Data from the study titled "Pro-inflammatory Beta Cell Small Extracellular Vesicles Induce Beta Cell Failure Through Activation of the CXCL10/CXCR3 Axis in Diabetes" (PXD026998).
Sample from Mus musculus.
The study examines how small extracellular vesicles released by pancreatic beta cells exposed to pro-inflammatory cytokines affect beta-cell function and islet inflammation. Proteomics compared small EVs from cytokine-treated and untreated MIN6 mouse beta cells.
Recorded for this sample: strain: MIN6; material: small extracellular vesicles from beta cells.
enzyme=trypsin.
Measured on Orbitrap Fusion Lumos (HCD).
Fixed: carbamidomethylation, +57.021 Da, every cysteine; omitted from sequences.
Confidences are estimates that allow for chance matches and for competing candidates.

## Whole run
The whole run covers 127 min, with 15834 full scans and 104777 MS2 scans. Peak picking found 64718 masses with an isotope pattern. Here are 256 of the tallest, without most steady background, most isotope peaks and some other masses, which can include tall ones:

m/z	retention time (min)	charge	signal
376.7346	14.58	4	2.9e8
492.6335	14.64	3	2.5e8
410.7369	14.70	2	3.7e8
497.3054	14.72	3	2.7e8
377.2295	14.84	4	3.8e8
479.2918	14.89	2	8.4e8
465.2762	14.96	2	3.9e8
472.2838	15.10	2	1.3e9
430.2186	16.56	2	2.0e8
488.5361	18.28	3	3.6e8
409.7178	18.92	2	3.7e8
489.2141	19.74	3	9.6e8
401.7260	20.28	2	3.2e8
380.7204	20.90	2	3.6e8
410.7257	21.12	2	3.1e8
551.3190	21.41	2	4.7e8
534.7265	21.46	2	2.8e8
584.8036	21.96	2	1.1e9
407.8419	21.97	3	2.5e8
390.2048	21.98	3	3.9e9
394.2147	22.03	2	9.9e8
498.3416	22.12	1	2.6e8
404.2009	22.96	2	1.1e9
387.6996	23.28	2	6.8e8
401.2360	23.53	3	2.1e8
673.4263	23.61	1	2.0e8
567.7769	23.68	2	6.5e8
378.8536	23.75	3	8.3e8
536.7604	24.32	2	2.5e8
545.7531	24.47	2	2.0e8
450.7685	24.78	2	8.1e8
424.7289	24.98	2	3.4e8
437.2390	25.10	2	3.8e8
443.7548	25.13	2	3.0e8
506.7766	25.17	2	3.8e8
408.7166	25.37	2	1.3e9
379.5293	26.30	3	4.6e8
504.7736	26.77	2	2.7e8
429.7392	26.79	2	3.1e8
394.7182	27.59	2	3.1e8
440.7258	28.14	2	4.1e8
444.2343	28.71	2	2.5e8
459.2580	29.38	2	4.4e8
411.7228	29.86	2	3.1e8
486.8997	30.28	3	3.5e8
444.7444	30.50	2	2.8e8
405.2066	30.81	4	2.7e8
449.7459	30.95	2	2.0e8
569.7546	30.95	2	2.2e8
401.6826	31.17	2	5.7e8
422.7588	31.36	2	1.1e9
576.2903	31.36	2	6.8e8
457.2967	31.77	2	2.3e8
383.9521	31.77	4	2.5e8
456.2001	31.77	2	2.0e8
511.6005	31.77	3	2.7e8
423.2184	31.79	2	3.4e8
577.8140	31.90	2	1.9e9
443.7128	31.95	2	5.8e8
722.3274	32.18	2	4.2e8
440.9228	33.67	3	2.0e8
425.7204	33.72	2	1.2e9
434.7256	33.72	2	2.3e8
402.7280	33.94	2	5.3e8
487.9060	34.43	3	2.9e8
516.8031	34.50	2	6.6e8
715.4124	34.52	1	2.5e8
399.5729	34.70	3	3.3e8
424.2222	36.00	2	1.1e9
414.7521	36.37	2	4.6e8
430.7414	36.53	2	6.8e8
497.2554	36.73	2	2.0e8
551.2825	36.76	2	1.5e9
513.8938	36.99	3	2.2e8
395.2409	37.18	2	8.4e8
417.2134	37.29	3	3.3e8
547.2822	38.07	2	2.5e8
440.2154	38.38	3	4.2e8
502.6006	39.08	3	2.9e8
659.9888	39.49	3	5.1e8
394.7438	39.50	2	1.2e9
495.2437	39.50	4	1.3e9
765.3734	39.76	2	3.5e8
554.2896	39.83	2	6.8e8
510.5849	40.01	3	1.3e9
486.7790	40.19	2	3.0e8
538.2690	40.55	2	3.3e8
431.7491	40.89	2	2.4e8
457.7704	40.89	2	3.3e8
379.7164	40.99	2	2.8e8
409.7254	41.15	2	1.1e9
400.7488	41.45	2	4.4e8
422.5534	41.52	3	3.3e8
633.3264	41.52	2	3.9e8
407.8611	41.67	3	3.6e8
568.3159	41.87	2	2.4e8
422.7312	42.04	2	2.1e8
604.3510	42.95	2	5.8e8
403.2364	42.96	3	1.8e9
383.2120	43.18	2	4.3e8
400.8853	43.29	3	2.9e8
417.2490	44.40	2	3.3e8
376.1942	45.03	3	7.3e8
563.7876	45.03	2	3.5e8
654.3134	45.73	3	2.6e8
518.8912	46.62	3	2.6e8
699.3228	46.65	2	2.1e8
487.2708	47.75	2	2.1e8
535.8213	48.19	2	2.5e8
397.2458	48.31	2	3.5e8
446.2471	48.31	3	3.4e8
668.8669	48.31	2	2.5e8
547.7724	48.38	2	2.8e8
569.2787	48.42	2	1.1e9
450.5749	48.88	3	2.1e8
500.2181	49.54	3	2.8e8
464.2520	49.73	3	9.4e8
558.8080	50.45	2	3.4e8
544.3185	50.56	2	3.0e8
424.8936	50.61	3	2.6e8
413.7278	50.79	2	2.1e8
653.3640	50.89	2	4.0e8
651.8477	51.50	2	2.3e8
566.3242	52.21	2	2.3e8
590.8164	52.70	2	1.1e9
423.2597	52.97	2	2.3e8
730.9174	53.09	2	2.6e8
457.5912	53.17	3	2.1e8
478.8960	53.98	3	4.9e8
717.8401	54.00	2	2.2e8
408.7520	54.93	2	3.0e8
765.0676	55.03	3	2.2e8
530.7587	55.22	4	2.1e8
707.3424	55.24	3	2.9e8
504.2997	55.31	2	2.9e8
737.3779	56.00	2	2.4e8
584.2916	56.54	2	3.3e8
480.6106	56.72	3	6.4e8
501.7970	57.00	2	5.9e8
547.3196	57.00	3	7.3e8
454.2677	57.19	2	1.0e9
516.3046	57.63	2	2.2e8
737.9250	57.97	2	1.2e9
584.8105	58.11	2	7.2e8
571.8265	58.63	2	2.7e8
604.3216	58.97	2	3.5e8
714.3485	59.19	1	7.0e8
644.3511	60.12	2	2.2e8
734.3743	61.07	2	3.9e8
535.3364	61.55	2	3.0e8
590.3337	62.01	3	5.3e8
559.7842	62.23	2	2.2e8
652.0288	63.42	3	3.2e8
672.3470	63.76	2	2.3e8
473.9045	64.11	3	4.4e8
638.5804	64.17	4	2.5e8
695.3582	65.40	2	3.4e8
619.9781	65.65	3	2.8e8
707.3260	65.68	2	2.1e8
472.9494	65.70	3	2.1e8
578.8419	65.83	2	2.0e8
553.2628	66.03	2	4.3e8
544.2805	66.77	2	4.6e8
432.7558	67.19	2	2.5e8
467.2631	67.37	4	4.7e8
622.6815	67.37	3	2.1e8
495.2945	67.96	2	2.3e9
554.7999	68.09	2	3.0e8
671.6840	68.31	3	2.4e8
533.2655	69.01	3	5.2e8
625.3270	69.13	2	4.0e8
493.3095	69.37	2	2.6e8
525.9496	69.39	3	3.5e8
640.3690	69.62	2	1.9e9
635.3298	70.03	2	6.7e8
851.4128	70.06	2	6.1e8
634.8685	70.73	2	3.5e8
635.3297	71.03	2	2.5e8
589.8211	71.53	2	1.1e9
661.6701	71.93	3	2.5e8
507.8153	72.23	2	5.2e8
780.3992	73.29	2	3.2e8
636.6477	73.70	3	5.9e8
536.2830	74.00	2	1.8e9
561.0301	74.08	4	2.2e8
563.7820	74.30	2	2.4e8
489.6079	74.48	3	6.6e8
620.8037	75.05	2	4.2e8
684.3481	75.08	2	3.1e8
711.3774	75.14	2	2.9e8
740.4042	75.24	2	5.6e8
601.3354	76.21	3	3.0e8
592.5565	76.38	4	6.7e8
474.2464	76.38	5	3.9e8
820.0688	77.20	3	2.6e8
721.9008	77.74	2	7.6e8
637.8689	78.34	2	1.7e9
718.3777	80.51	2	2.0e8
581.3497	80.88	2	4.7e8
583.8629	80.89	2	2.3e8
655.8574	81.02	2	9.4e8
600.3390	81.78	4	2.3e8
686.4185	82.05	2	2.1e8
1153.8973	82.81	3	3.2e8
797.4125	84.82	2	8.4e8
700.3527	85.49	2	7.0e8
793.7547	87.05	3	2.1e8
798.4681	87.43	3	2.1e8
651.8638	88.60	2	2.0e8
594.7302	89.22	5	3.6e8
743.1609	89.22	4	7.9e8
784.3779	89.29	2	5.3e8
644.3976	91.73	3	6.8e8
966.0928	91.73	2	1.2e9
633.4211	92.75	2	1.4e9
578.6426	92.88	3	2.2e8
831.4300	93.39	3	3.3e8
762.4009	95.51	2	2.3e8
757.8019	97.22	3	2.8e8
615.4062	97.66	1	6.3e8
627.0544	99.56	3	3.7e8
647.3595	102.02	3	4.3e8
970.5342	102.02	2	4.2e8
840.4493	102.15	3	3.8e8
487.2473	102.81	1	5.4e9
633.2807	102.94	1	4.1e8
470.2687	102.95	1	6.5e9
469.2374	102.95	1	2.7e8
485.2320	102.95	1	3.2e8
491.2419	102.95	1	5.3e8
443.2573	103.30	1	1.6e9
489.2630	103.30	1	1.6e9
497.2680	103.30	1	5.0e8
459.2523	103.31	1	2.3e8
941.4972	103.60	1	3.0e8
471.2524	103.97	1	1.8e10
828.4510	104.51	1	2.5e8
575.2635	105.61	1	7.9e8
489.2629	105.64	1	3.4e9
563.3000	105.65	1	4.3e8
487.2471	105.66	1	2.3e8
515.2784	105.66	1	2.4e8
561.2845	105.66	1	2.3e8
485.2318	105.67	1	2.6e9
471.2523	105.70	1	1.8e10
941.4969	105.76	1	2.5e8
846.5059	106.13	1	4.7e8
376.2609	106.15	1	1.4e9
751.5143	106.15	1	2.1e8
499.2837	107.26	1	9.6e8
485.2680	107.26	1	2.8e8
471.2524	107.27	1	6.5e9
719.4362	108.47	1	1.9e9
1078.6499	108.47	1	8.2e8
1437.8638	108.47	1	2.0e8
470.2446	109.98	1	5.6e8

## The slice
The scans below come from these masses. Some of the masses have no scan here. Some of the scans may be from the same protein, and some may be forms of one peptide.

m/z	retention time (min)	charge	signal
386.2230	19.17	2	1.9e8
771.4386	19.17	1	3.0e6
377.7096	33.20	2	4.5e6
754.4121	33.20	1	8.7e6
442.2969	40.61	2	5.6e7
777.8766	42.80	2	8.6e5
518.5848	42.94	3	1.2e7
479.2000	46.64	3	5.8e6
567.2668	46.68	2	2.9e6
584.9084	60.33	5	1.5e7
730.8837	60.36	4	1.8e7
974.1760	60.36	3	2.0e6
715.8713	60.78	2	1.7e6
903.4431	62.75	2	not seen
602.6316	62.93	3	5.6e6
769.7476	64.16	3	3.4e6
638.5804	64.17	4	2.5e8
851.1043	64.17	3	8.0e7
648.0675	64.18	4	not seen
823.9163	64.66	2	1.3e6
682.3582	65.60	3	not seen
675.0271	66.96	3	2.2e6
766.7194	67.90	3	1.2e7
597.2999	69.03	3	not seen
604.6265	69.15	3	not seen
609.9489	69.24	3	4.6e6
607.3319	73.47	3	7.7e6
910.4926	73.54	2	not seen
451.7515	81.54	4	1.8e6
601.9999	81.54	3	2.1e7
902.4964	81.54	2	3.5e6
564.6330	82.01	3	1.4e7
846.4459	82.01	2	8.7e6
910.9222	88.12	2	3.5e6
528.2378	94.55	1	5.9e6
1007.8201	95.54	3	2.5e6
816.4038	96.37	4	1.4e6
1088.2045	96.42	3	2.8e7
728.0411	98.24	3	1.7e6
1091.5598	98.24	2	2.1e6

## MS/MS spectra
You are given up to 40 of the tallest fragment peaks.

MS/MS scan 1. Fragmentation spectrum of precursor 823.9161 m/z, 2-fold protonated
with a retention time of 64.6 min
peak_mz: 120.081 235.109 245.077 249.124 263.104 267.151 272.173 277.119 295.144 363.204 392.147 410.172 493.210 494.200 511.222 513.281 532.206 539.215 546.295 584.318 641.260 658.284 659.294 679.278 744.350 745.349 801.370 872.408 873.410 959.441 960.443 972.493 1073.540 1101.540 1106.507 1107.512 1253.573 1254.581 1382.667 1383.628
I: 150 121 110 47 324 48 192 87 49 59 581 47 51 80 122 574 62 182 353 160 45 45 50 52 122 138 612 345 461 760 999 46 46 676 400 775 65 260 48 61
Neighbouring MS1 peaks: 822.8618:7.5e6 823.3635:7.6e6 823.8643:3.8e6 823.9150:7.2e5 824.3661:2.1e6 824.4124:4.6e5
Matches: {"VREVMQGATEPPSVF": "low, 60%"}
Source protein: LOC72520 protein (LOC72520, Q811J2), if the peptide is right
Annotated peaks:
mz,ion
546.295,y_5
972.493,b_9
1101.540,b_10
1382.667,b_13
1073.540,a_10
120.081,imm(F)

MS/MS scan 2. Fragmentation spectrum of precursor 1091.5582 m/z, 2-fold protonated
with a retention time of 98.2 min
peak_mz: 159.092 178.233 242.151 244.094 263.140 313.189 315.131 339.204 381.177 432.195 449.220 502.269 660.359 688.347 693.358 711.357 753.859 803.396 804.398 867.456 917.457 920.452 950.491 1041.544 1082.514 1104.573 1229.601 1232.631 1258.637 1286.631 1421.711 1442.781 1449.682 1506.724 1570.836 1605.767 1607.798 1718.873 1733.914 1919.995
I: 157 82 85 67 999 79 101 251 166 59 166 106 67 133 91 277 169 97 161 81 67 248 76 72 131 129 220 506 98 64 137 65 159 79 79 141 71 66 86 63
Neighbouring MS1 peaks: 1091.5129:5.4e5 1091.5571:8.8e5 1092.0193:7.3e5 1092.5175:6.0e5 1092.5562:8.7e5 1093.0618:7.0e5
Matches: {"AIGAPPADPNSLQPLQYWPF": "fairly high, 90%"}
Source protein: LOC72520 protein (LOC72520, Q811J2)
Annotated peaks:
mz,ion
263.140,y_2
449.220,y_3
950.491,y_7
242.151,b_3
313.189,b_4
693.358,b_8
1104.573,b_12
1232.631,b_13
1442.781,b_15
1570.836,b_16
1733.914,b_17
1919.995,b_18
339.204,internal LQP
381.177,internal PPAD
502.269,internal PLQY
688.347,internal PLQYW
159.092,imm(W)

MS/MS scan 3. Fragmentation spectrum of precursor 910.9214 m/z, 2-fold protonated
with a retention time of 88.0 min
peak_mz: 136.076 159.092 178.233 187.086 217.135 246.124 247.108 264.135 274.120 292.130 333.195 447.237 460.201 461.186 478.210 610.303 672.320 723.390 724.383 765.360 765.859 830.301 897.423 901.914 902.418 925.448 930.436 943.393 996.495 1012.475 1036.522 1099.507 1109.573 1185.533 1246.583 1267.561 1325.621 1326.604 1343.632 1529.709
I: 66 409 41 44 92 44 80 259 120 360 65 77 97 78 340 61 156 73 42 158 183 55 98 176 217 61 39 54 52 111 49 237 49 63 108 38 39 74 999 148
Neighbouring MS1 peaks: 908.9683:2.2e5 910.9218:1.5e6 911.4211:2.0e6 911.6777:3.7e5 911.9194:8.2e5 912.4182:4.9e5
Matches: {"QYWPFSSSDLYNWK": "high, 99%"}
Source protein: LOC72520 protein (LOC72520, Q811J2)
Annotated peaks:
mz,ion
333.195,y_2
447.237,y_3
610.303,y_4
723.390,y_5
925.448,y_7
1012.475,y_8
1099.507,y_9
1246.583,y_10
1343.632,y_11
672.320,y_11++
1529.709,y_12
765.360,y_12++
292.130,b_2
478.210,b_3
1325.621,y_11-H2O
1326.604,y_11-NH3
274.120,b_2-H2O
460.201,b_3-H2O
461.186,b_3-NH3
264.135,a_2
901.914,prec-H2O++
902.418,prec-NH3++
136.076,imm(Y)
159.092,imm(W)
765.859,y_12++ iso1

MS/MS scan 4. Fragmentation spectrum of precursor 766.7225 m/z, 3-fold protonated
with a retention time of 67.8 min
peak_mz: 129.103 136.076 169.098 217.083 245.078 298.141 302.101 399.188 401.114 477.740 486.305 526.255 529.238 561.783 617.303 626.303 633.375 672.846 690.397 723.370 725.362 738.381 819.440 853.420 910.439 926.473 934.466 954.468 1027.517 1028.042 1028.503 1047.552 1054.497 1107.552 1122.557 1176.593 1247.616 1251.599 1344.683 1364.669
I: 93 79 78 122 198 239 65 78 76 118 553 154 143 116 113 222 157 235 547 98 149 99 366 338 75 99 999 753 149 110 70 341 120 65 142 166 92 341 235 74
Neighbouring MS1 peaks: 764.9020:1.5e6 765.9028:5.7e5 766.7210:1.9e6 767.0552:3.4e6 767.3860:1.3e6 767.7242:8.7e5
Matches: {"DEAGRPVQTPAEIDEGFPLTR": "high, 99%"}
Source protein: LOC72520 protein (LOC72520, Q811J2)
Annotated peaks:
mz,ion
486.305,y_4
633.375,y_5
690.397,y_6
819.440,y_7
934.466,y_8
1047.552,y_9
1176.593,y_10
1344.683,y_12
672.846,y_12++
723.370,y_13++
245.078,b_2
529.238,b_5
725.362,b_7
853.420,b_8
954.468,b_9
477.740,b_9++
1122.557,b_11
561.783,b_11++
1251.599,b_12
626.303,b_12++
617.303,b_12-H2O++
217.083,a_2
926.473,a_9
169.098,internal PA
298.141,internal PAE
302.101,internal DEG
399.188,internal TPAE
526.255,internal PAEID

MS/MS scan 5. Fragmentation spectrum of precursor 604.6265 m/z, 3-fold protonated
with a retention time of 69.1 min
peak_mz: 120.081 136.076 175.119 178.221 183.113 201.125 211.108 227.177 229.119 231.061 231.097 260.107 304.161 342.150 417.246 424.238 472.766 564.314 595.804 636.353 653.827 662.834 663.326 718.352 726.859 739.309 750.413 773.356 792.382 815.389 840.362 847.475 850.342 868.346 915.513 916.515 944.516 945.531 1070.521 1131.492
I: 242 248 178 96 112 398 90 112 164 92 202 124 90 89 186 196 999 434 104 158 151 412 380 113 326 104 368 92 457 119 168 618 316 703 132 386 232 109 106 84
Matches: {"EVMQGATEPPSVFLER, carrying a sodium ion in place of a proton (+21.982 Da) at an undetermined site": "fairly high, 90%"}
Source protein: LOC72520 protein (LOC72520, Q811J2)
Annotated peaks:
mz,ion
175.119,y_1
304.161,y_2
417.246,y_3
564.314,y_4
750.413,y_6
847.475,y_7
424.238,y_7++
944.516,y_8
472.766,y_8++
662.834,y_12++
726.859,y_13++
792.382,y_14++
229.119,b_2
868.346,b_8
653.827,y_12-H2O++
718.352,y_13-NH3++
211.108,b_2-H2O
342.150,b_3-H2O
850.342,b_8-H2O
1131.492,b_11-H2O
201.125,a_2
260.107,internal MQ
120.081,imm(F)

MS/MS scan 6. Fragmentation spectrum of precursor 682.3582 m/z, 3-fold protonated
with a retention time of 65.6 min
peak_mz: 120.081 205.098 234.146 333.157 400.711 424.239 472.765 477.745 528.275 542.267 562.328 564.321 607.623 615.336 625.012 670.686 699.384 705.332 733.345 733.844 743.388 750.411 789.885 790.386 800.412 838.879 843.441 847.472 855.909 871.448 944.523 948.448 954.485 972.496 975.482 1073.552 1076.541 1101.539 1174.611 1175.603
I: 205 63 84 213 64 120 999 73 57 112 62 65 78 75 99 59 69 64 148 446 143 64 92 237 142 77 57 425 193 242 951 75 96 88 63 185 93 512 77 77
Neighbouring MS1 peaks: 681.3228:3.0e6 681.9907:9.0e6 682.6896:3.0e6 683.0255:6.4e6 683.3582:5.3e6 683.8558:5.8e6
Against scan 5, the neutral mass is about 233.20 Da heavier. Shared peaks include scan 5's y_4, y_6, y_7, y_7++, y_8 and y_8++. Shifted by that mass: that scan's b_8 to 1101.539 (b_10 here).
Matches: {"VREVMQGATEPPSVFLER": "high, 99%"}
Source protein: LOC72520 protein (LOC72520, Q811J2)
Annotated peaks:
mz,ion
564.321,y_4
750.411,y_6
847.472,y_7
424.239,y_7++
944.523,y_8
472.765,y_8++
1174.611,y_10
615.336,b_5
743.388,b_6
800.412,b_7
400.711,b_7++
871.448,b_8
972.496,b_9
1101.539,b_10
528.275,y_9-H2O++
954.485,b_9-H2O
477.745,b_9-H2O++
542.267,b_10-H2O++
120.081,imm(F)

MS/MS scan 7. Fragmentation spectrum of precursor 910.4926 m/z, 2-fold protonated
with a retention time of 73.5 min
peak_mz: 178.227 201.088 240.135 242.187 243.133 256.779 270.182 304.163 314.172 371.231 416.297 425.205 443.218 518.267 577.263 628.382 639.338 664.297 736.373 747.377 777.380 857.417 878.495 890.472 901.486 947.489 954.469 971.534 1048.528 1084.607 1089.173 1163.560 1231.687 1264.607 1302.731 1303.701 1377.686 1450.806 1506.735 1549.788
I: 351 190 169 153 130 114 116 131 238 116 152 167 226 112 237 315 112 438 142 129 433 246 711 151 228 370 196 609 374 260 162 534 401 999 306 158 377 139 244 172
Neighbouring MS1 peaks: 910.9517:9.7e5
Matches: {"ASVIM(ox)AFIGQSAPDIRK": "fairly high, 90%"}
Source protein: LOC72520 protein (LOC72520, Q811J2)
Annotated peaks:
mz,ion
416.297,y_3
628.382,y_5
971.534,y_9
1084.607,y_10
1231.687,y_11
1302.731,y_12
371.231,b_4
518.267,b_5
736.373,b_7
240.135,b_3-H2O
878.495,prec-CH4SO++
901.486,prec-H2O++
Probably co-isolated: EALELTDTGLLSGSEER/2 at m/z 910.45, with b_2 201.088, y_2 304.163, b_3 314.172, b_4 443.218, y_5 577.263, y_6 664.297, y_7 777.380, y_9 947.489, y_10 1048.528, y_11 1163.560, y_12 1264.607, y_13 1377.686, y_14 1506.735

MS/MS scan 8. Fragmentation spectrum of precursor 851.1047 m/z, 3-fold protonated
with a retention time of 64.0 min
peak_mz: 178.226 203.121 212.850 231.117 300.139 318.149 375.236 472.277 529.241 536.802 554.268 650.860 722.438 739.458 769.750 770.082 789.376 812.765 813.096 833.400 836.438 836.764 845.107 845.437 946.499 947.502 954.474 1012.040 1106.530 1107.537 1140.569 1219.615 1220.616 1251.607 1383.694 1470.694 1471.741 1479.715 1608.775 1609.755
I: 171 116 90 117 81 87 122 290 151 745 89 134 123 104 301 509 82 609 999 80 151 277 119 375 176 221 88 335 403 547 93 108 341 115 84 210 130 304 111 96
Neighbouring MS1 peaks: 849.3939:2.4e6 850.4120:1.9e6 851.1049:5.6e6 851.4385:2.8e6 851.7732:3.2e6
Relative to scan 4, this peptide measures about 253.15 Da heavier. The peaks in common include that scan's b_5, b_9 and b_12. Moved by the same mass: that scan's y_4 to 739.458 (y_6 here).
Matches: {"DEAGRPVQTPAEIDEGFPLTRPR": "fairly high, 90%"}
Source protein: LOC72520 protein (LOC72520, Q811J2)
Annotated peaks:
mz,ion
739.458,y_6
472.277,y_8++
536.802,y_9++
650.860,y_11++
1012.040,y_18++
769.750,y_21+++
812.765,y_22+++
529.241,b_5
954.474,b_9
1251.607,b_12
1479.715,b_14
1608.775,b_15
833.400,b_16++
1140.569,b_21++
722.438,y_6-NH3
845.107,prec-H2O+++
845.437,prec-NH3+++
770.082,y_21+++ iso1
813.096,y_22+++ iso1

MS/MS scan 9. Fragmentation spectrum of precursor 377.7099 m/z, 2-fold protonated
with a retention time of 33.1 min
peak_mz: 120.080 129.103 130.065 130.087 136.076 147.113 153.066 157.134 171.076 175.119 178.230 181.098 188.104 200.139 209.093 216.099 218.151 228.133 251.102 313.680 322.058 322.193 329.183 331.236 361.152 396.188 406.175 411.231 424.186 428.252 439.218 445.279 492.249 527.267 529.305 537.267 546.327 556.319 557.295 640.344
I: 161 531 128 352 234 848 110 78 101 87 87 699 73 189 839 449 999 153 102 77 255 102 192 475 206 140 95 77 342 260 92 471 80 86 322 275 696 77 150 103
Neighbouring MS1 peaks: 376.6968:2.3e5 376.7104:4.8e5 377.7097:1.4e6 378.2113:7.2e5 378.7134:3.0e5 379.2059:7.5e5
Matches: {"(pyro)-QPTNLAK": "high, 99%"}
Source protein: LOC72520 protein (LOC72520, Q811J2)
Annotated peaks:
mz,ion
147.113,y_1
218.151,y_2
331.236,y_3
445.279,y_4
546.327,y_5
322.193,y_6++
209.093,b_2
424.186,b_4
537.267,b_5
129.103,y_1-H2O
130.087,y_1-NH3
200.139,y_2-H2O
428.252,y_4-NH3
529.305,y_5-NH3
313.680,y_6-NH3++
406.175,b_4-H2O
181.098,a_2
396.188,a_4
188.104,internal TN-CO
216.099,internal TN
228.133,internal NL
329.183,internal TNL

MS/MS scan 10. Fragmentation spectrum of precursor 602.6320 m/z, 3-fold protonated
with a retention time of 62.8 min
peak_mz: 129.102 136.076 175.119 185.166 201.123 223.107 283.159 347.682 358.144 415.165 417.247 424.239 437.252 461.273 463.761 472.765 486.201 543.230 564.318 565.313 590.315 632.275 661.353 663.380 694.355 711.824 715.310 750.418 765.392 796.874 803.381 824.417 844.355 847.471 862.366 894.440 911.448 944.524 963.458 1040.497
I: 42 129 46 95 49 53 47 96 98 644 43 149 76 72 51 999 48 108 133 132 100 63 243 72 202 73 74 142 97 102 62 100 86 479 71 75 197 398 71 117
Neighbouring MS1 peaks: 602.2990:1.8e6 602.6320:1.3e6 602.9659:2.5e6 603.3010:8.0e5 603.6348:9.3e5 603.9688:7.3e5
Against scan 5, this peptide measures about 5.98 Da lighter. The peaks in common include that scan's y_1, y_3, y_4, y_6, y_7, y_7++, y_8 and y_8++. Shifted by that mass: scan 5's b_8 to 862.366.
Matches: {"EVM(ox)QGATEPPSVFLER": "high, 99%"}
Source protein: LOC72520 protein (LOC72520, Q811J2)
Annotated peaks:
mz,ion
175.119,y_1
417.247,y_3
564.318,y_4
663.380,y_5
750.418,y_6
847.471,y_7
424.239,y_7++
944.524,y_8
472.765,y_8++
632.275,b_6
862.366,b_8
463.761,y_8-H2O++
358.144,b_3-H2O
486.201,b_4-H2O
543.230,b_5-H2O
715.310,b_7-H2O
844.355,b_8-H2O
201.123,a_2

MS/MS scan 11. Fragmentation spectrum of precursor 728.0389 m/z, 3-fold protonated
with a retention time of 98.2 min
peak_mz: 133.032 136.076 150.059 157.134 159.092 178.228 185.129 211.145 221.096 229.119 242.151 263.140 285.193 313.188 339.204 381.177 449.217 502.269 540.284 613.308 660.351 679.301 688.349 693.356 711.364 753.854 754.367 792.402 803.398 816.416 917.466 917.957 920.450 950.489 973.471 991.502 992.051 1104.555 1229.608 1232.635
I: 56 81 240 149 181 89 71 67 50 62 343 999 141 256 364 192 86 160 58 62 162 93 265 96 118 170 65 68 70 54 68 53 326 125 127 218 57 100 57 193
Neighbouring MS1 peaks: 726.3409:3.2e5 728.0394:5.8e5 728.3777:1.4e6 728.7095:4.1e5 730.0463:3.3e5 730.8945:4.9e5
Same neutral mass as scan 2, in a different charge state and at about the same time. Recurring here: that scan's b_3, b_4, b_8, b_12, b_13, y_2, y_3 and y_7.
Matches: {"AIGAPPADPNSLQPLQYWPF": "fairly high, 90%"}
Source protein: LOC72520 protein (LOC72520, Q811J2)
Annotated peaks:
mz,ion
263.140,y_2
449.217,y_3
950.489,y_7
185.129,b_2
242.151,b_3
313.188,b_4
693.356,b_8
991.502,b_11
1104.555,b_12
1232.635,b_13
973.471,b_11-H2O
157.134,a_2
285.193,a_4
211.145,internal PL
339.204,internal LQP
381.177,internal PPAD
502.269,internal PLQY
688.349,internal PLQYW
136.076,imm(Y)
159.092,imm(W)

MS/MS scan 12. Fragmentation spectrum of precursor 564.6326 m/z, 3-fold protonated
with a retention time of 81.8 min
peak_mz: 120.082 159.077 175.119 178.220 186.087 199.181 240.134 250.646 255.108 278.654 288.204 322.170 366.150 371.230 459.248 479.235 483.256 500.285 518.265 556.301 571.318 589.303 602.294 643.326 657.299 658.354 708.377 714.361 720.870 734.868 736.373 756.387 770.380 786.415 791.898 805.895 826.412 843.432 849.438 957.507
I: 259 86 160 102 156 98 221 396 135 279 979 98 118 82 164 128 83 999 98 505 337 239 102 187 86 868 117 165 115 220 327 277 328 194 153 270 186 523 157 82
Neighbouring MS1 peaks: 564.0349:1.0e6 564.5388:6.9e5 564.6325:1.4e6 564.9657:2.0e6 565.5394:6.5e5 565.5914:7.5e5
Relative to scan 7, this peptide measures about 128.09 Da lighter. Recurring here: that scan's b_4, b_5 and b_7. Shifted by that mass: that scan's y_3 to 288.204 (y_2 here), y_5 to 500.285 (y_4 here), y_9 to 843.432 (y_8 here).
Matches: {"ASVIM(ox)AFIGQSAPDIR": "high, 99%"}
Source protein: LOC72520 protein (LOC72520, Q811J2)
Annotated peaks:
mz,ion
175.119,y_1
288.204,y_2
500.285,y_4
250.646,y_4++
571.318,y_5
658.354,y_6
786.415,y_7
843.432,y_8
159.077,b_2
371.230,b_4
518.265,b_5
589.303,b_6
736.373,b_7
483.256,y_4-NH3
826.412,y_8-NH3
240.134,b_3-H2O
708.377,a_7
186.087,internal GQ
366.150,internal M(ox)AF
479.235,internal IM(ox)AF
120.082,imm(F)

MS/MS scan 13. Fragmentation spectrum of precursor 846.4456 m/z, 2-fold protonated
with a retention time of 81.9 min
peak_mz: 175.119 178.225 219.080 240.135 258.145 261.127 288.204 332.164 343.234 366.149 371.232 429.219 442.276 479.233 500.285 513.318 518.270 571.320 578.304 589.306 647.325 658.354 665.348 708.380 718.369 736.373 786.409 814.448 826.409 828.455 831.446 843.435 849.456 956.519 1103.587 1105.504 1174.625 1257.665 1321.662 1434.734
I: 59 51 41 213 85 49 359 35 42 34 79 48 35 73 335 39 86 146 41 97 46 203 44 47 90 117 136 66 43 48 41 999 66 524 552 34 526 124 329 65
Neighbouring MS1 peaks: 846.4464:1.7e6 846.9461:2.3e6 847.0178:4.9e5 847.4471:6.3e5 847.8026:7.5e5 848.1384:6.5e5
Same neutral mass as scan 12, in a different charge state and at about the same time. The peaks in common include that scan's b_7, y_1, y_2, y_4, y_5, y_6, y_7 and y_8.
Matches: {"ASVIM(ox)AFIGQSAPDIR": "high, 99%"}
Source protein: LOC72520 protein (LOC72520, Q811J2)
Annotated peaks:
mz,ion
175.119,y_1
288.204,y_2
500.285,y_4
571.320,y_5
658.354,y_6
786.409,y_7
843.435,y_8
956.519,y_9
1103.587,y_10
1174.625,y_11
1321.662,y_12
1434.734,y_13
258.145,b_3
371.232,b_4
518.270,b_5
589.306,b_6
736.373,b_7
849.456,b_8
826.409,y_8-NH3
1257.665,y_12-CH4SO
240.135,b_3-H2O
831.446,b_8-H2O
343.234,a_4
708.380,a_7
814.448,prec-CH4SO++
219.080,internal M(ox)A
261.127,internal IM(ox)
332.164,internal IM(ox)A
366.149,internal M(ox)AF
479.233,internal IM(ox)AF

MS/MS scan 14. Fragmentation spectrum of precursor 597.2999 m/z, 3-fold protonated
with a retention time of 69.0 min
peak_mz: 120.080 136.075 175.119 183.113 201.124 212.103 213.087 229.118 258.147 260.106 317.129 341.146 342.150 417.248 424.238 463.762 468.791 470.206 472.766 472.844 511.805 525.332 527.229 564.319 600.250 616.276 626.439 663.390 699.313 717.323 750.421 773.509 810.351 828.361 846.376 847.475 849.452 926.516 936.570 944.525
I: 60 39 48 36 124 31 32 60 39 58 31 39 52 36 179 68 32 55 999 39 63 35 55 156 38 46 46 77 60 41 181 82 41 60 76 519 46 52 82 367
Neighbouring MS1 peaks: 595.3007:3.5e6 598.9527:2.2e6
Relative to scan 10, the neutral mass is about 16.00 Da lighter. The peaks in common include that scan's y_3, y_4, y_5, y_6, y_7, y_7++, y_8 and y_8++. Shifted by that mass: scan 10's b_6 to 616.276, b_8 to 846.376.
Matches: {"EVMQGATEPPSVFLER": "high, 99%"}
Source protein: LOC72520 protein (LOC72520, Q811J2)
Annotated peaks:
mz,ion
175.119,y_1
417.248,y_3
564.319,y_4
663.390,y_5
750.421,y_6
847.475,y_7
424.238,y_7++
944.525,y_8
472.766,y_8++
229.118,b_2
616.276,b_6
717.323,b_7
846.376,b_8
926.516,y_8-H2O
463.762,y_8-H2O++
342.150,b_3-H2O
470.206,b_4-H2O
527.229,b_5-H2O
699.313,b_7-H2O
828.361,b_8-H2O
201.124,a_2
260.106,internal MQ
317.129,internal MQG
120.080,imm(F)

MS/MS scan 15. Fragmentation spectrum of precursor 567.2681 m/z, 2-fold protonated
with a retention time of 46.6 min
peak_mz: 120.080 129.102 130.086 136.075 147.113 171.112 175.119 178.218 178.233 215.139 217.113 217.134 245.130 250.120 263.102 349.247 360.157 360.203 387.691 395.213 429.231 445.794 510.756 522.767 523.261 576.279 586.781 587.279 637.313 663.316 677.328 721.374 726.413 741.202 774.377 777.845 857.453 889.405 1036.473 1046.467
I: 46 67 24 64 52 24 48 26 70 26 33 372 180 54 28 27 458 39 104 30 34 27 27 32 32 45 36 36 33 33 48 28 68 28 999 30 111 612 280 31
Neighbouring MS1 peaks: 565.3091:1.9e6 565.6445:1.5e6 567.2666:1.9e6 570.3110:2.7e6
Matches: {"PFDPTSEGQR": "high, 99%"}
Source protein: LOC72520 protein (LOC72520, Q811J2)
Annotated peaks:
mz,ion
175.119,y_1
360.203,y_3
576.279,y_5
677.328,y_6
774.377,y_7
387.691,y_7++
889.405,y_8
1036.473,y_9
245.130,b_2
360.157,b_3
217.134,a_2
263.102,internal FD
120.080,imm(F)

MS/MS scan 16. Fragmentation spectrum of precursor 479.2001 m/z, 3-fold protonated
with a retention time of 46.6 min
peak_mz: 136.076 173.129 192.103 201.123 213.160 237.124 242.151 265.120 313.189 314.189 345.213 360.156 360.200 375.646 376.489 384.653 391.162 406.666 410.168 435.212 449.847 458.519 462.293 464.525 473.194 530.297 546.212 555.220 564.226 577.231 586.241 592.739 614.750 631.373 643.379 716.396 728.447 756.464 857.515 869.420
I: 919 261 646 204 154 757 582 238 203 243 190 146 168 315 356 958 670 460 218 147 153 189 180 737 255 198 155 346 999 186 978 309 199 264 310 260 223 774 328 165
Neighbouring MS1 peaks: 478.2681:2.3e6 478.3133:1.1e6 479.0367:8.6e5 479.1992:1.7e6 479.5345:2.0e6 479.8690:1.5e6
Matches: no reliable match

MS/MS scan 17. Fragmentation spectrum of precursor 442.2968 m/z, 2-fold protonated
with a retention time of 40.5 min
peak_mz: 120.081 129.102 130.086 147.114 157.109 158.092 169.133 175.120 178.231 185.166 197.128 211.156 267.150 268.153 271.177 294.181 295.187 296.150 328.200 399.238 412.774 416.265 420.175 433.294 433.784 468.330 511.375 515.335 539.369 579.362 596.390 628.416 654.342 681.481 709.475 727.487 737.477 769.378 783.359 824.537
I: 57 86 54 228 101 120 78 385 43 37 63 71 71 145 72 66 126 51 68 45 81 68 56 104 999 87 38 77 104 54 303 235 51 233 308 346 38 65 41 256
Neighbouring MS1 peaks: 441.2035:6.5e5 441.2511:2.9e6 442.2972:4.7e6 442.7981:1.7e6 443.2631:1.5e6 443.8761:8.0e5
Matches: {"RVLVAGLR": "high, 99%"}
Source protein: LOC72520 protein (LOC72520, Q811J2)
Annotated peaks:
mz,ion
175.120,y_1
416.265,y_4
515.335,y_5
628.416,y_6
727.487,y_7
468.330,b_4
539.369,b_5
596.390,b_6
709.475,b_7
157.109,y_1-H2O
158.092,y_1-NH3
271.177,y_2-NH3
328.200,y_3-NH3
399.238,y_4-NH3
579.362,b_6-NH3
511.375,a_5
681.481,a_7
433.294,prec-H2O++
433.784,prec-NH3++

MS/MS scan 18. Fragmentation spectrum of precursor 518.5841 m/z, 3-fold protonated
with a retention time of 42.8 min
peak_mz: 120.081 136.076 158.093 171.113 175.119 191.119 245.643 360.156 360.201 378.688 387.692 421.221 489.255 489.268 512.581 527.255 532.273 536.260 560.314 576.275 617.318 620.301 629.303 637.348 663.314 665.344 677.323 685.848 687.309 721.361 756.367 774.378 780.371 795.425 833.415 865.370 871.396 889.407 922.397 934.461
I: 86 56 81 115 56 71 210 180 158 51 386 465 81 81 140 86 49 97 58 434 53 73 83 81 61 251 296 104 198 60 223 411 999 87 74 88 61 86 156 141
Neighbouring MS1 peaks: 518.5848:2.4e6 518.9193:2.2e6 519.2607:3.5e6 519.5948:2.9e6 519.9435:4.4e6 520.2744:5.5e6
Relative to scan 15, the neutral mass is about 420.21 Da heavier. Recurring here: scan 15's y_1, y_3, y_5, y_6, y_7, y_7++ and y_8. Shifted by that mass: that scan's b_2 to 665.344 (b_5 here), b_3 to 780.371 (b_6 here).
Matches: {"RYTPFDPTSEGQR": "high, 99%"}
Source protein: LOC72520 protein (LOC72520, Q811J2)
Annotated peaks:
mz,ion
175.119,y_1
360.201,y_3
576.275,y_5
677.323,y_6
774.378,y_7
387.692,y_7++
889.407,y_8
421.221,b_3
665.344,b_5
780.371,b_6
158.093,y_1-NH3
756.367,y_7-H2O
378.688,y_7-H2O++
871.396,y_8-H2O
637.348,a_5
512.581,prec-H2O+++
360.156,internal PFD
120.081,imm(F)
136.076,imm(Y)
Probably co-isolated: LGSDMEDLR/2 at m/z 518.24, with b_2 171.113, y_4 532.273, y_5 663.314, y_7 865.370, y_8 922.397

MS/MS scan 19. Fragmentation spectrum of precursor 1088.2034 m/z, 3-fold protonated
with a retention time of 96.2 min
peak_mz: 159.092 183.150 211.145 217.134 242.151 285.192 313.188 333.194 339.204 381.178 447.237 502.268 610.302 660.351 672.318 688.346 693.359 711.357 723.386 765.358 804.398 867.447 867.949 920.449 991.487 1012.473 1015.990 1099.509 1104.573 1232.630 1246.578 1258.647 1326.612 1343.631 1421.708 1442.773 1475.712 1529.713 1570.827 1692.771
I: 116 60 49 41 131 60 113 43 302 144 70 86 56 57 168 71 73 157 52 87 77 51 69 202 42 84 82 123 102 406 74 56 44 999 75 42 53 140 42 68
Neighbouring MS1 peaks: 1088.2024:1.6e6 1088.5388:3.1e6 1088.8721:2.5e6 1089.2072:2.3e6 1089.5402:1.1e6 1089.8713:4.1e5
Relative to scan 2, this peptide measures about 1080.49 Da heavier. The peaks in common include that scan's b_3, b_4, b_8, b_12, b_13, b_15 and b_16. Moved by the same mass: that scan's y_2 to 1343.631 (y_11 here), y_3 to 1529.713 (y_12 here).
Matches: {"AIGAPPADPNSLQPLQYWPFSSSDLYNWK": "high, 99%"}
Source protein: LOC72520 protein (LOC72520, Q811J2)
Annotated peaks:
mz,ion
333.194,y_2
447.237,y_3
610.302,y_4
723.386,y_5
1012.473,y_8
1099.509,y_9
1246.578,y_10
1343.631,y_11
672.318,y_11++
1529.713,y_12
765.358,y_12++
1692.771,y_13
1015.990,y_16++
1475.712,y_25++
242.151,b_3
313.188,b_4
693.359,b_8
991.487,b_11
1104.573,b_12
1232.630,b_13
1442.773,b_15
1570.827,b_16
1326.612,y_11-NH3
285.192,a_4
183.150,internal PL-CO
211.145,internal PL
339.204,internal LQP
381.178,internal PPAD
502.268,internal PLQY
688.346,internal PLQYW
159.092,imm(W)

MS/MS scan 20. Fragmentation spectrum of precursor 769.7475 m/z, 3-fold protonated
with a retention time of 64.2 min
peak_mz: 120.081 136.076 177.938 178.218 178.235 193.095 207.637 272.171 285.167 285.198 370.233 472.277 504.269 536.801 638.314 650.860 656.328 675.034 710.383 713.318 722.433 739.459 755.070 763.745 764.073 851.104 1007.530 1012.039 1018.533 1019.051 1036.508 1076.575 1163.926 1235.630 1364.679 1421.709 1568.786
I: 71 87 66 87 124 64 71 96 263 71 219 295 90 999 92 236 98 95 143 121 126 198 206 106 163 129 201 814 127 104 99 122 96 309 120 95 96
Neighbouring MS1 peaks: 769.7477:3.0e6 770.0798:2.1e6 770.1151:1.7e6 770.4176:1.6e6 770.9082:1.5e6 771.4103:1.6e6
Relative to scan 8, the neutral mass is about 244.07 Da lighter. The two peak together, so the shorter may have broken off the longer in the ion source. The peaks in common include that scan's y_6, y_8++, y_9++, y_11++ and y_18++. Shifted by that mass, divided by the ion's charge: that scan's b_5 to 285.167 (b_3 here), b_12 to 1007.530 (b_10 here), b_14 to 1235.630 (b_12 here), b_15 to 1364.679 (b_13 here), b_21++ to 1018.533 (b_19++ here).
Matches: {"AGRPVQTPAEIDEGFPLTRPR": "fairly high, 90%"}
Source protein: LOC72520 protein (LOC72520, Q811J2)
Annotated peaks:
mz,ion
272.171,y_2
739.459,y_6
370.233,y_6++
472.277,y_8++
536.801,y_9++
650.860,y_11++
1012.039,y_18++
285.167,b_3
710.383,b_7
1007.530,b_10
504.269,b_10++
1235.630,b_12
1364.679,b_13
1421.709,b_14
1568.786,b_15
1018.533,b_19++
722.433,y_6-NH3
763.745,prec-H2O+++
764.073,prec-NH3+++
120.081,imm(F)

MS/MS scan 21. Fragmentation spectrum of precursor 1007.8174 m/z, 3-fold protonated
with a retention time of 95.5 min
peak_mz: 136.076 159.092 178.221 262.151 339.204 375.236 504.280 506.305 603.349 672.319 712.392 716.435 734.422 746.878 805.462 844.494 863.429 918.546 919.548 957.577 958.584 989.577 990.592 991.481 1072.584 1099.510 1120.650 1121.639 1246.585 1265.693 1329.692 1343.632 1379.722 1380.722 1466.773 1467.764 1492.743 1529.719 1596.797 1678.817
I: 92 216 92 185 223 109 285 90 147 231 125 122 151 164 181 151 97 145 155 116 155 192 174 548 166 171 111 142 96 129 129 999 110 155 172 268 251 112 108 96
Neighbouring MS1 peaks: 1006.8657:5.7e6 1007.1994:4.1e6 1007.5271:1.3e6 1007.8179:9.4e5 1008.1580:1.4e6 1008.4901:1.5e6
Relative to scan 19, the neutral mass is about 241.16 Da lighter. Shared peaks include scan 19's y_9, y_10, y_11, y_11++ and y_12. Shifted by that mass: scan 19's b_12 to 863.429 (b_9 here), b_13 to 991.481 (b_10 here), b_16 to 1329.692 (b_13 here).
Matches: {"APPADPNSLQPLQYWPFSSSDLYNWK": "fairly high, 90%"}
Source protein: LOC72520 protein (LOC72520, Q811J2)
Annotated peaks:
mz,ion
1099.510,y_9
1246.585,y_10
1343.632,y_11
672.319,y_11++
1529.719,y_12
863.429,b_9
991.481,b_10
1329.692,b_13
1492.743,b_14
1678.817,b_15
339.204,internal LQP
136.076,imm(Y)
159.092,imm(W)

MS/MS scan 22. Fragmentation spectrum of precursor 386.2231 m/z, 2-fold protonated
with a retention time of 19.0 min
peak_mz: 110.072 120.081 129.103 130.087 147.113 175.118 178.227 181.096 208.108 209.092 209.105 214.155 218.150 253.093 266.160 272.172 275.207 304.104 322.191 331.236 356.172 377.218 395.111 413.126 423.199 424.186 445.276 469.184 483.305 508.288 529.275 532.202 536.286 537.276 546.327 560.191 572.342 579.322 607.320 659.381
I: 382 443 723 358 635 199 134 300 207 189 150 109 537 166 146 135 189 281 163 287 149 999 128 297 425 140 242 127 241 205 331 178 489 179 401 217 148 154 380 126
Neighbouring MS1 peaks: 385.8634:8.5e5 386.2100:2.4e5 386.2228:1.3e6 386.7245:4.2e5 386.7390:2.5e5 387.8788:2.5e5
Relative to scan 9, this peptide measures about 17.03 Da heavier. Shared peaks include scan 9's y_1, y_2, y_3, y_4, y_5 and y_6++.
Matches: {"QPTNLAK": "high, 99%"}
Source protein: LOC72520 protein (LOC72520, Q811J2)
Annotated peaks:
mz,ion
147.113,y_1
218.150,y_2
331.236,y_3
445.276,y_4
546.327,y_5
322.191,y_6++
129.103,y_1-H2O
130.087,y_1-NH3
208.108,b_2-H2O
209.092,b_2-NH3
423.199,b_4-H2O
424.186,b_4-NH3
536.286,b_5-H2O
537.276,b_5-NH3
607.320,b_6-H2O
377.218,prec-H2O++

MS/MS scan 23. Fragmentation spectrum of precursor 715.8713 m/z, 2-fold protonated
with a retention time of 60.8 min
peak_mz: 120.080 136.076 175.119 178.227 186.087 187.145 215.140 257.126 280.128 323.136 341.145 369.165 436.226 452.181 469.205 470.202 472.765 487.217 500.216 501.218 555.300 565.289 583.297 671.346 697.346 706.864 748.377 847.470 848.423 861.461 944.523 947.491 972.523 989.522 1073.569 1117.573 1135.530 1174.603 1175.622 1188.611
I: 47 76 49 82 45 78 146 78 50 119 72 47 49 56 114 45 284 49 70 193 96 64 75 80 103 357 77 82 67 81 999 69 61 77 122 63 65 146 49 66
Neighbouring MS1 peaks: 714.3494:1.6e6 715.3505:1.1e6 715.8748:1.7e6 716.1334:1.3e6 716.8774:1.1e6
Relative to scan 14, the neutral mass is about 359.15 Da lighter. Recurring here: scan 14's y_1, y_7, y_8 and y_8++. Shifted by that mass: that scan's b_6 to 257.126 (b_3 here), b_8 to 487.217 (b_5 here).
Matches: {"QGATEPPSVFLER": "high, 99%"}
Source protein: LOC72520 protein (LOC72520, Q811J2)
Annotated peaks:
mz,ion
175.119,y_1
847.470,y_7
944.523,y_8
472.765,y_8++
1073.569,y_9
1174.603,y_10
186.087,b_2
257.126,b_3
487.217,b_5
341.145,b_4-NH3
469.205,b_5-H2O
706.864,prec-H2O++
120.080,imm(F)

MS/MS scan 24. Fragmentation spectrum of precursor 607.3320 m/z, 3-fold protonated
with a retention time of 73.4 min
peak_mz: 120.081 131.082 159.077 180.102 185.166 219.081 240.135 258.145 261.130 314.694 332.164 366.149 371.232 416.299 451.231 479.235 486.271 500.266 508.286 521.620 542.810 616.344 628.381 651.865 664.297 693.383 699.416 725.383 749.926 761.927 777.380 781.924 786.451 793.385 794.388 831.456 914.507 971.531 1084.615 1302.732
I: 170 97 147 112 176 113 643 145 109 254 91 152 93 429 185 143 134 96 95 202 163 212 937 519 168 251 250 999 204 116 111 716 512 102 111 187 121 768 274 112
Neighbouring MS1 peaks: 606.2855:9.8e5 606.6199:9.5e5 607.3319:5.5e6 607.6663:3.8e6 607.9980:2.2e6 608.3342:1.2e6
The same neutral mass as scan 7, in a different charge state and at about the same time. Shared peaks include that scan's b_4, y_3, y_5, y_9, y_10 and y_12.
Matches: {"ASVIM(ox)AFIGQSAPDIRK": "high, 99%"}
Source protein: LOC72520 protein (LOC72520, Q811J2)
Annotated peaks:
mz,ion
416.299,y_3
628.381,y_5
314.694,y_5++
699.416,y_6
786.451,y_7
914.507,y_8
971.531,y_9
486.271,y_9++
1084.615,y_10
542.810,y_10++
616.344,y_11++
1302.732,y_12
651.865,y_12++
725.383,y_13++
781.924,y_14++
521.620,y_14+++
831.456,y_15++
159.077,b_2
258.145,b_3
371.232,b_4
693.383,y_13-CH4SO++
749.926,y_14-CH4SO++
240.135,b_3-H2O
131.082,a_2
219.081,internal M(ox)A
261.130,internal IM(ox)
332.164,internal IM(ox)A
366.149,internal M(ox)AF
479.235,internal IM(ox)AF
120.081,imm(F)

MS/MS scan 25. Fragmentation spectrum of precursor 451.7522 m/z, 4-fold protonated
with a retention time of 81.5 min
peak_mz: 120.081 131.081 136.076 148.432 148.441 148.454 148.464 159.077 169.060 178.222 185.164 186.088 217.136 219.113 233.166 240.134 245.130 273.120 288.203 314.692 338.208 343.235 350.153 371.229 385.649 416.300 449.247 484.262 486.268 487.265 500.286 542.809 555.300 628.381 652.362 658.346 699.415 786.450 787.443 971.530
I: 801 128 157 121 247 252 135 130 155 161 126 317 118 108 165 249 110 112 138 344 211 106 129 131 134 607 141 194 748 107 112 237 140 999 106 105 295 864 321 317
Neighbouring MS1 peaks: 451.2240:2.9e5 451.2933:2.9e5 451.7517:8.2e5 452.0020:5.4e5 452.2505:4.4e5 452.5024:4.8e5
Compared with scan 7, the neutral mass is about 15.99 Da lighter. Shared peaks include that scan's b_4, y_3, y_5 and y_9.
Matches: {"ASVIMAFIGQSAPDIRK": "high, 99%"}
Source protein: LOC72520 protein (LOC72520, Q811J2)
Annotated peaks:
mz,ion
416.300,y_3
628.381,y_5
314.692,y_5++
699.415,y_6
786.450,y_7
971.530,y_9
486.268,y_9++
542.809,y_10++
159.077,b_2
371.229,b_4
449.247,y_8-NH3++
240.134,b_3-H2O
484.262,b_5-H2O
555.300,b_6-H2O
131.081,a_2
343.235,a_4
186.088,internal GQ
217.136,internal IM-CO
219.113,internal AF
245.130,internal IM
273.120,internal GQS
350.153,internal MAF
120.081,imm(F)

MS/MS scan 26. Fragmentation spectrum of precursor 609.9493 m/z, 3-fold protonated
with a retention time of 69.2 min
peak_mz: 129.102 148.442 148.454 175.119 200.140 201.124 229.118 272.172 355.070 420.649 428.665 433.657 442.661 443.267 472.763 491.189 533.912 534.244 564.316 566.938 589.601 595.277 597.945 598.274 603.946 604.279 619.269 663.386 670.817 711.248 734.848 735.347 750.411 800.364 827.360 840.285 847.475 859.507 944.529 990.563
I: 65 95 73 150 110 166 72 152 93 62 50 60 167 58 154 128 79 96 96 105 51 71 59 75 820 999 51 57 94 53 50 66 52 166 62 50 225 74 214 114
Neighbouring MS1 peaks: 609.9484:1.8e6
Against scan 14, this peptide measures about 37.95 Da heavier. The peaks in common include that scan's b_2, y_1, y_4, y_5, y_6, y_7, y_8 and y_8++.
Matches: {"EVMQGATEPPSVFLER plus a calcium ion in place of two protons (+37.947 Da), site not determined": "fairly high, 90%"}
Source protein: LOC72520 protein (LOC72520, Q811J2)
Annotated peaks:
mz,ion
175.119,y_1
564.316,y_4
663.386,y_5
750.411,y_6
847.475,y_7
944.529,y_8
472.763,y_8++
670.817,y_12++
734.848,y_13++
800.364,y_14++
533.912,y_14+++
566.938,y_15+++
229.118,b_2
598.274,b_6-H2O
201.124,a_2
603.946,prec-H2O+++
604.279,prec-NH3+++
534.244,y_14+++ iso1
735.347,y_13++ iso1

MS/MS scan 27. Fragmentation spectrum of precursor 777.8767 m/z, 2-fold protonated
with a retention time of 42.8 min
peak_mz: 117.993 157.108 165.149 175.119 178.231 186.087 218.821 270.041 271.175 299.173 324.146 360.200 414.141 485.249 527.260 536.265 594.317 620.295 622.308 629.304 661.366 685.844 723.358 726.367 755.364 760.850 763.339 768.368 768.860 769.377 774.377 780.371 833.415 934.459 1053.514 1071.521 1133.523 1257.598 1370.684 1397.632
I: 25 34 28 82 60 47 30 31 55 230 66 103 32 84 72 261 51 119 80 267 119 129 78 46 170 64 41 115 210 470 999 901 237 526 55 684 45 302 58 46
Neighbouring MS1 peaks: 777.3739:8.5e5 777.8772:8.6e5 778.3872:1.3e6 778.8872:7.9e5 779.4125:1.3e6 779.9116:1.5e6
Matches: {"RYTPFDPTSEGQR selected as M+1": "fairly high, 85%"}
Source protein: LOC72520 protein (LOC72520, Q811J2)
Annotated peaks:
mz,ion
175.119,y_1
360.200,y_3
774.377,y_7
1133.523,y_10
1397.632,y_12
780.371,b_6
157.108,y_1-H2O
763.339,b_6-NH3
768.368,prec-H2O++
768.860,prec-NH3++

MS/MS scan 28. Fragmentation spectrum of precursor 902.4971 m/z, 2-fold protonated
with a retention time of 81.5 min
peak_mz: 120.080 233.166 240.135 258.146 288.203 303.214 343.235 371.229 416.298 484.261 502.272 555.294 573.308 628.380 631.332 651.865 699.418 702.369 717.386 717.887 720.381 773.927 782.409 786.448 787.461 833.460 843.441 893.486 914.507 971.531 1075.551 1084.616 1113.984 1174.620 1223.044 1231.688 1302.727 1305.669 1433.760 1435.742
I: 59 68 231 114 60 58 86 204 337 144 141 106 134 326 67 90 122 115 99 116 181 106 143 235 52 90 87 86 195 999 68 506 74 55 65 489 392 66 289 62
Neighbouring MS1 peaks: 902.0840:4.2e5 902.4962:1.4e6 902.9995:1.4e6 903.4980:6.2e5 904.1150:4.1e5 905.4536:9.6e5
Same neutral mass as scan 25, in a different charge state and at about the same time. Shared peaks include that scan's b_4, y_3, y_5, y_6, y_7 and y_9.
Matches: {"ASVIMAFIGQSAPDIRK": "high, 99%"}
Source protein: LOC72520 protein (LOC72520, Q811J2)
Annotated peaks:
mz,ion
303.214,y_2
416.298,y_3
628.380,y_5
699.418,y_6
786.448,y_7
914.507,y_8
971.531,y_9
1084.616,y_10
1231.688,y_11
1302.727,y_12
651.865,y_12++
1433.760,y_13
717.386,y_13++
773.927,y_14++
258.146,b_3
371.229,b_4
502.272,b_5
573.308,b_6
720.381,b_7
833.460,b_8
240.135,b_3-H2O
484.261,b_5-H2O
555.294,b_6-H2O
702.369,b_7-H2O
343.235,a_4
893.486,prec-H2O++
120.080,imm(F)
717.887,y_13++ iso1

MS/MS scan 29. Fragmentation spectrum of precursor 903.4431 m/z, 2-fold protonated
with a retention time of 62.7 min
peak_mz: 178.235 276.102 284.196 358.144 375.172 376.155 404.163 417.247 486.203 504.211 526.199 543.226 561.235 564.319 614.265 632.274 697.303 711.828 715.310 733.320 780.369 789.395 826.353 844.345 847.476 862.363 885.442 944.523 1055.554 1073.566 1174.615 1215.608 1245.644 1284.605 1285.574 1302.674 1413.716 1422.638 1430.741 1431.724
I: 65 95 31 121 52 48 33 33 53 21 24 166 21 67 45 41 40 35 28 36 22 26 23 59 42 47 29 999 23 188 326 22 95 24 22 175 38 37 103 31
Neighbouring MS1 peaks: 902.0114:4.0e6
The same neutral mass as scan 10, at another charge and at about the same time. Recurring here: that scan's b_6, b_8, y_3, y_4, y_7 and y_8.
Matches: {"EVM(ox)QGATEPPSVFLER": "high, 99%"}
Source protein: LOC72520 protein (LOC72520, Q811J2)
Annotated peaks:
mz,ion
417.247,y_3
564.319,y_4
847.476,y_7
944.523,y_8
1073.566,y_9
1174.615,y_10
1245.644,y_11
1302.674,y_12
1430.741,y_13
789.395,y_14++
376.155,b_3
504.211,b_4
561.235,b_5
632.274,b_6
733.320,b_7
862.363,b_8
1055.554,y_9-H2O
1413.716,y_13-NH3
358.144,b_3-H2O
486.203,b_4-H2O
543.226,b_5-H2O
614.265,b_6-H2O
715.310,b_7-H2O
276.102,internal M(ox)Q
375.172,internal VM(ox)Q
404.163,internal M(ox)QGA

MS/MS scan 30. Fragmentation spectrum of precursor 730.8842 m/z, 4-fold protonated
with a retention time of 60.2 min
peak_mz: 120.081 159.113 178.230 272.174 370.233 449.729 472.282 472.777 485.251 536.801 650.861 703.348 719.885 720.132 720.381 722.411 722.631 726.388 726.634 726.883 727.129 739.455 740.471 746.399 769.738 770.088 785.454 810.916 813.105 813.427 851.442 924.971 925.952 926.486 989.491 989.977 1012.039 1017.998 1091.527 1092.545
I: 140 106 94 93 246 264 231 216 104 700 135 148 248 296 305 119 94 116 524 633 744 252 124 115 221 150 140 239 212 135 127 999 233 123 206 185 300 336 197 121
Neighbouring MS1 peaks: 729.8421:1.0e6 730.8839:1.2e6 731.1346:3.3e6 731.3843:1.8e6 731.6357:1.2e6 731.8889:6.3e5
Compared with scan 8, this peptide measures about 369.22 Da heavier. The peaks in common include that scan's y_6, y_8++, y_9++, y_11++, y_18++ and y_21+++. Moved by the same mass, divided by the ion's charge: scan 8's b_16++ to 1017.998 (b_19++ here).
Matches: {"NVRDEAGRPVQTPAEIDEGFPLTRPR": "fairly high, 90%"}
Source protein: LOC72520 protein (LOC72520, Q811J2)
Annotated peaks:
mz,ion
272.174,y_2
739.455,y_6
370.233,y_6++
472.282,y_8++
536.801,y_9++
650.861,y_11++
1012.039,y_18++
769.738,y_21+++
485.251,b_4
449.729,b_8++
746.399,b_14++
810.916,b_15++
924.971,b_17++
989.491,b_18++
1017.998,b_19++
1091.527,b_20++
726.388,prec-H2O++++
726.634,prec-NH3++++
120.081,imm(F)
726.883,prec-NH3++++ iso1
727.129,prec-NH3++++ iso2

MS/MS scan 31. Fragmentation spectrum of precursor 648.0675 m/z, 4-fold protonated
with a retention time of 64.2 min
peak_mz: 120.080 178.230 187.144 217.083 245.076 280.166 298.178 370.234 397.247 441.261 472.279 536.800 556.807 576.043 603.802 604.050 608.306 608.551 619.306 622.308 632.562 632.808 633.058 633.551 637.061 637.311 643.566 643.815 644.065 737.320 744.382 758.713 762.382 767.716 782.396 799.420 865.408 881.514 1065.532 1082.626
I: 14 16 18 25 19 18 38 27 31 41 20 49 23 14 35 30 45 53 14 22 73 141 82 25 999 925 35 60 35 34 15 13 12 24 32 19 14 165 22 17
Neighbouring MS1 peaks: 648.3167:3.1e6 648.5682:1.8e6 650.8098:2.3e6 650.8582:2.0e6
Matches: {"DEAGRPVQTPAEIDEGFPLTRPR with a calcium ion in place of two protons (+37.947 Da); the site is not settled": "low, 40%"}
Source protein: LOC72520 protein (LOC72520, Q811J2), if the peptide is right
Annotated peaks:
mz,ion
370.234,y_6++
472.279,y_8++
536.800,y_9++
622.308,y_16+++
758.713,y_20+++
782.396,y_21+++
619.306,y_22++++
245.076,b_2
217.083,a_2
643.566,prec-H2O++++
643.815,prec-NH3++++
120.080,imm(F)
644.065,prec-NH3++++ iso1

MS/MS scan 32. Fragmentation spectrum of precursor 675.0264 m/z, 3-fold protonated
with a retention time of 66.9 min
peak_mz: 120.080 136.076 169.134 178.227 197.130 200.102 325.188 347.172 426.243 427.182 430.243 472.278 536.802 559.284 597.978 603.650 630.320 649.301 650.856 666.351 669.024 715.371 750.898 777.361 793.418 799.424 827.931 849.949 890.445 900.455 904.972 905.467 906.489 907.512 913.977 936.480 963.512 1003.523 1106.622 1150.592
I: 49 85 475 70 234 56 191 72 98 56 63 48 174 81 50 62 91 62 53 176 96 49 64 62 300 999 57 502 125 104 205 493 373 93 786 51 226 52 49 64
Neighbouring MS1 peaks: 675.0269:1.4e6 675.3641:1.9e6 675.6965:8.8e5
Relative to scan 20, the neutral mass is about 284.16 Da lighter. Shared peaks include scan 20's y_8++, y_9++ and y_11++.
Matches: {"PVQTPAEIDEGFPLTRPR": "high, 99%"}
Source protein: LOC72520 protein (LOC72520, Q811J2)
Annotated peaks:
mz,ion
472.278,y_8++
536.802,y_9++
650.856,y_11++
750.898,y_13++
799.424,y_14++
849.949,y_15++
913.977,y_16++
963.512,y_17++
197.130,b_2
325.188,b_3
904.972,y_16-H2O++
905.467,y_16-NH3++
169.134,a_2
669.024,prec-H2O+++
120.080,imm(F)

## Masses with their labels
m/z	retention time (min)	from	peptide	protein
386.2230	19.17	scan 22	QPTNLAK	LOC72520 protein (Q811J2)
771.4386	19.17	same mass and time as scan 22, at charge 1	QPTNLAK	LOC72520 protein (Q811J2)
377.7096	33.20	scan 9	(pyro)-QPTNLAK	LOC72520 protein (Q811J2)
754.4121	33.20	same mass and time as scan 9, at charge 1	(pyro)-QPTNLAK	LOC72520 protein (Q811J2)
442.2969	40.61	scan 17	RVLVAGLR	LOC72520 protein (Q811J2)
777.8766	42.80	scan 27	RYTPFDPTSEGQR selected as M+1	LOC72520 protein (Q811J2)
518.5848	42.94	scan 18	RYTPFDPTSEGQR	LOC72520 protein (Q811J2)
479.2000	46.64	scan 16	unassigned	-
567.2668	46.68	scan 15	PFDPTSEGQR	LOC72520 protein (Q811J2)
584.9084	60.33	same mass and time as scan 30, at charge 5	NVRDEAGRPVQTPAEIDEGFPLTRPR	LOC72520 protein (Q811J2)
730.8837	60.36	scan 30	NVRDEAGRPVQTPAEIDEGFPLTRPR	LOC72520 protein (Q811J2)
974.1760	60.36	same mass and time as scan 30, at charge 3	NVRDEAGRPVQTPAEIDEGFPLTRPR	LOC72520 protein (Q811J2)
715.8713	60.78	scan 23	QGATEPPSVFLER	LOC72520 protein (Q811J2)
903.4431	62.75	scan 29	EVM(ox)QGATEPPSVFLER	LOC72520 protein (Q811J2)
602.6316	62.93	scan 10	EVM(ox)QGATEPPSVFLER	LOC72520 protein (Q811J2)
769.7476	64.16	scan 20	AGRPVQTPAEIDEGFPLTRPR	LOC72520 protein (Q811J2)
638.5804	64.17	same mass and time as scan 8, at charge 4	DEAGRPVQTPAEIDEGFPLTRPR	LOC72520 protein (Q811J2)
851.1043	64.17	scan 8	DEAGRPVQTPAEIDEGFPLTRPR	LOC72520 protein (Q811J2)
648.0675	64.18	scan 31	DEAGRPVQTPAEIDEGFPLTRPR with a calcium ion in place of two protons (+37.947 Da) (unlocalised) (only a guess)	LOC72520 protein (Q811J2), if the peptide is right
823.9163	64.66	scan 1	VREVMQGATEPPSVF (uncertain)	LOC72520 protein (Q811J2), if the peptide is right
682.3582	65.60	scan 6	VREVMQGATEPPSVFLER	LOC72520 protein (Q811J2)
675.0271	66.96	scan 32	PVQTPAEIDEGFPLTRPR	LOC72520 protein (Q811J2)
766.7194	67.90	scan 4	DEAGRPVQTPAEIDEGFPLTR	LOC72520 protein (Q811J2)
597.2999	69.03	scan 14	EVMQGATEPPSVFLER	LOC72520 protein (Q811J2)
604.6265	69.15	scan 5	EVMQGATEPPSVFLER and a sodium ion in place of a proton (+21.982 Da), position not fixed by the fragments	LOC72520 protein (Q811J2)
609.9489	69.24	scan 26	EVMQGATEPPSVFLER plus a calcium ion in place of two protons (+37.947 Da), site not determined	LOC72520 protein (Q811J2)
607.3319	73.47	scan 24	ASVIM(ox)AFIGQSAPDIRK	LOC72520 protein (Q811J2)
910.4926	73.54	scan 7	ASVIM(ox)AFIGQSAPDIRK	LOC72520 protein (Q811J2)
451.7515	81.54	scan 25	ASVIMAFIGQSAPDIRK	LOC72520 protein (Q811J2)
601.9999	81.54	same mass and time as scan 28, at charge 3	ASVIMAFIGQSAPDIRK	LOC72520 protein (Q811J2)
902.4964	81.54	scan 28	ASVIMAFIGQSAPDIRK	LOC72520 protein (Q811J2)
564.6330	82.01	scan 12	ASVIM(ox)AFIGQSAPDIR	LOC72520 protein (Q811J2)
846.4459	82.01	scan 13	ASVIM(ox)AFIGQSAPDIR	LOC72520 protein (Q811J2)
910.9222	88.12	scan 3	QYWPFSSSDLYNWK	LOC72520 protein (Q811J2)
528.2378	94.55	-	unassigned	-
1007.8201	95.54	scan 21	APPADPNSLQPLQYWPFSSSDLYNWK	LOC72520 protein (Q811J2)
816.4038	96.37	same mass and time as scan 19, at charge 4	AIGAPPADPNSLQPLQYWPFSSSDLYNWK	LOC72520 protein (Q811J2)
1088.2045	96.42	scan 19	AIGAPPADPNSLQPLQYWPFSSSDLYNWK	LOC72520 protein (Q811J2)
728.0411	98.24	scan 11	AIGAPPADPNSLQPLQYWPF	LOC72520 protein (Q811J2)
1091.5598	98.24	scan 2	AIGAPPADPNSLQPLQYWPF	LOC72520 protein (Q811J2)

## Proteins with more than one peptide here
- Scans 2, 3, 4, 5, 6, 7, 8, 9, 10, 11, 12, 13, 14, 15, 17, 18, 19, 20, 21, 22, 23, 24, 25, 26, 27, 28, 29, 30 and 32: 18 peptides of LOC72520 protein (LOC72520, Q811J2). These scans cover residues 259-287, 341-366, 383-390, 395-419 and 426-455 of its 496 residues. Scans 1 and 31 may belong here too.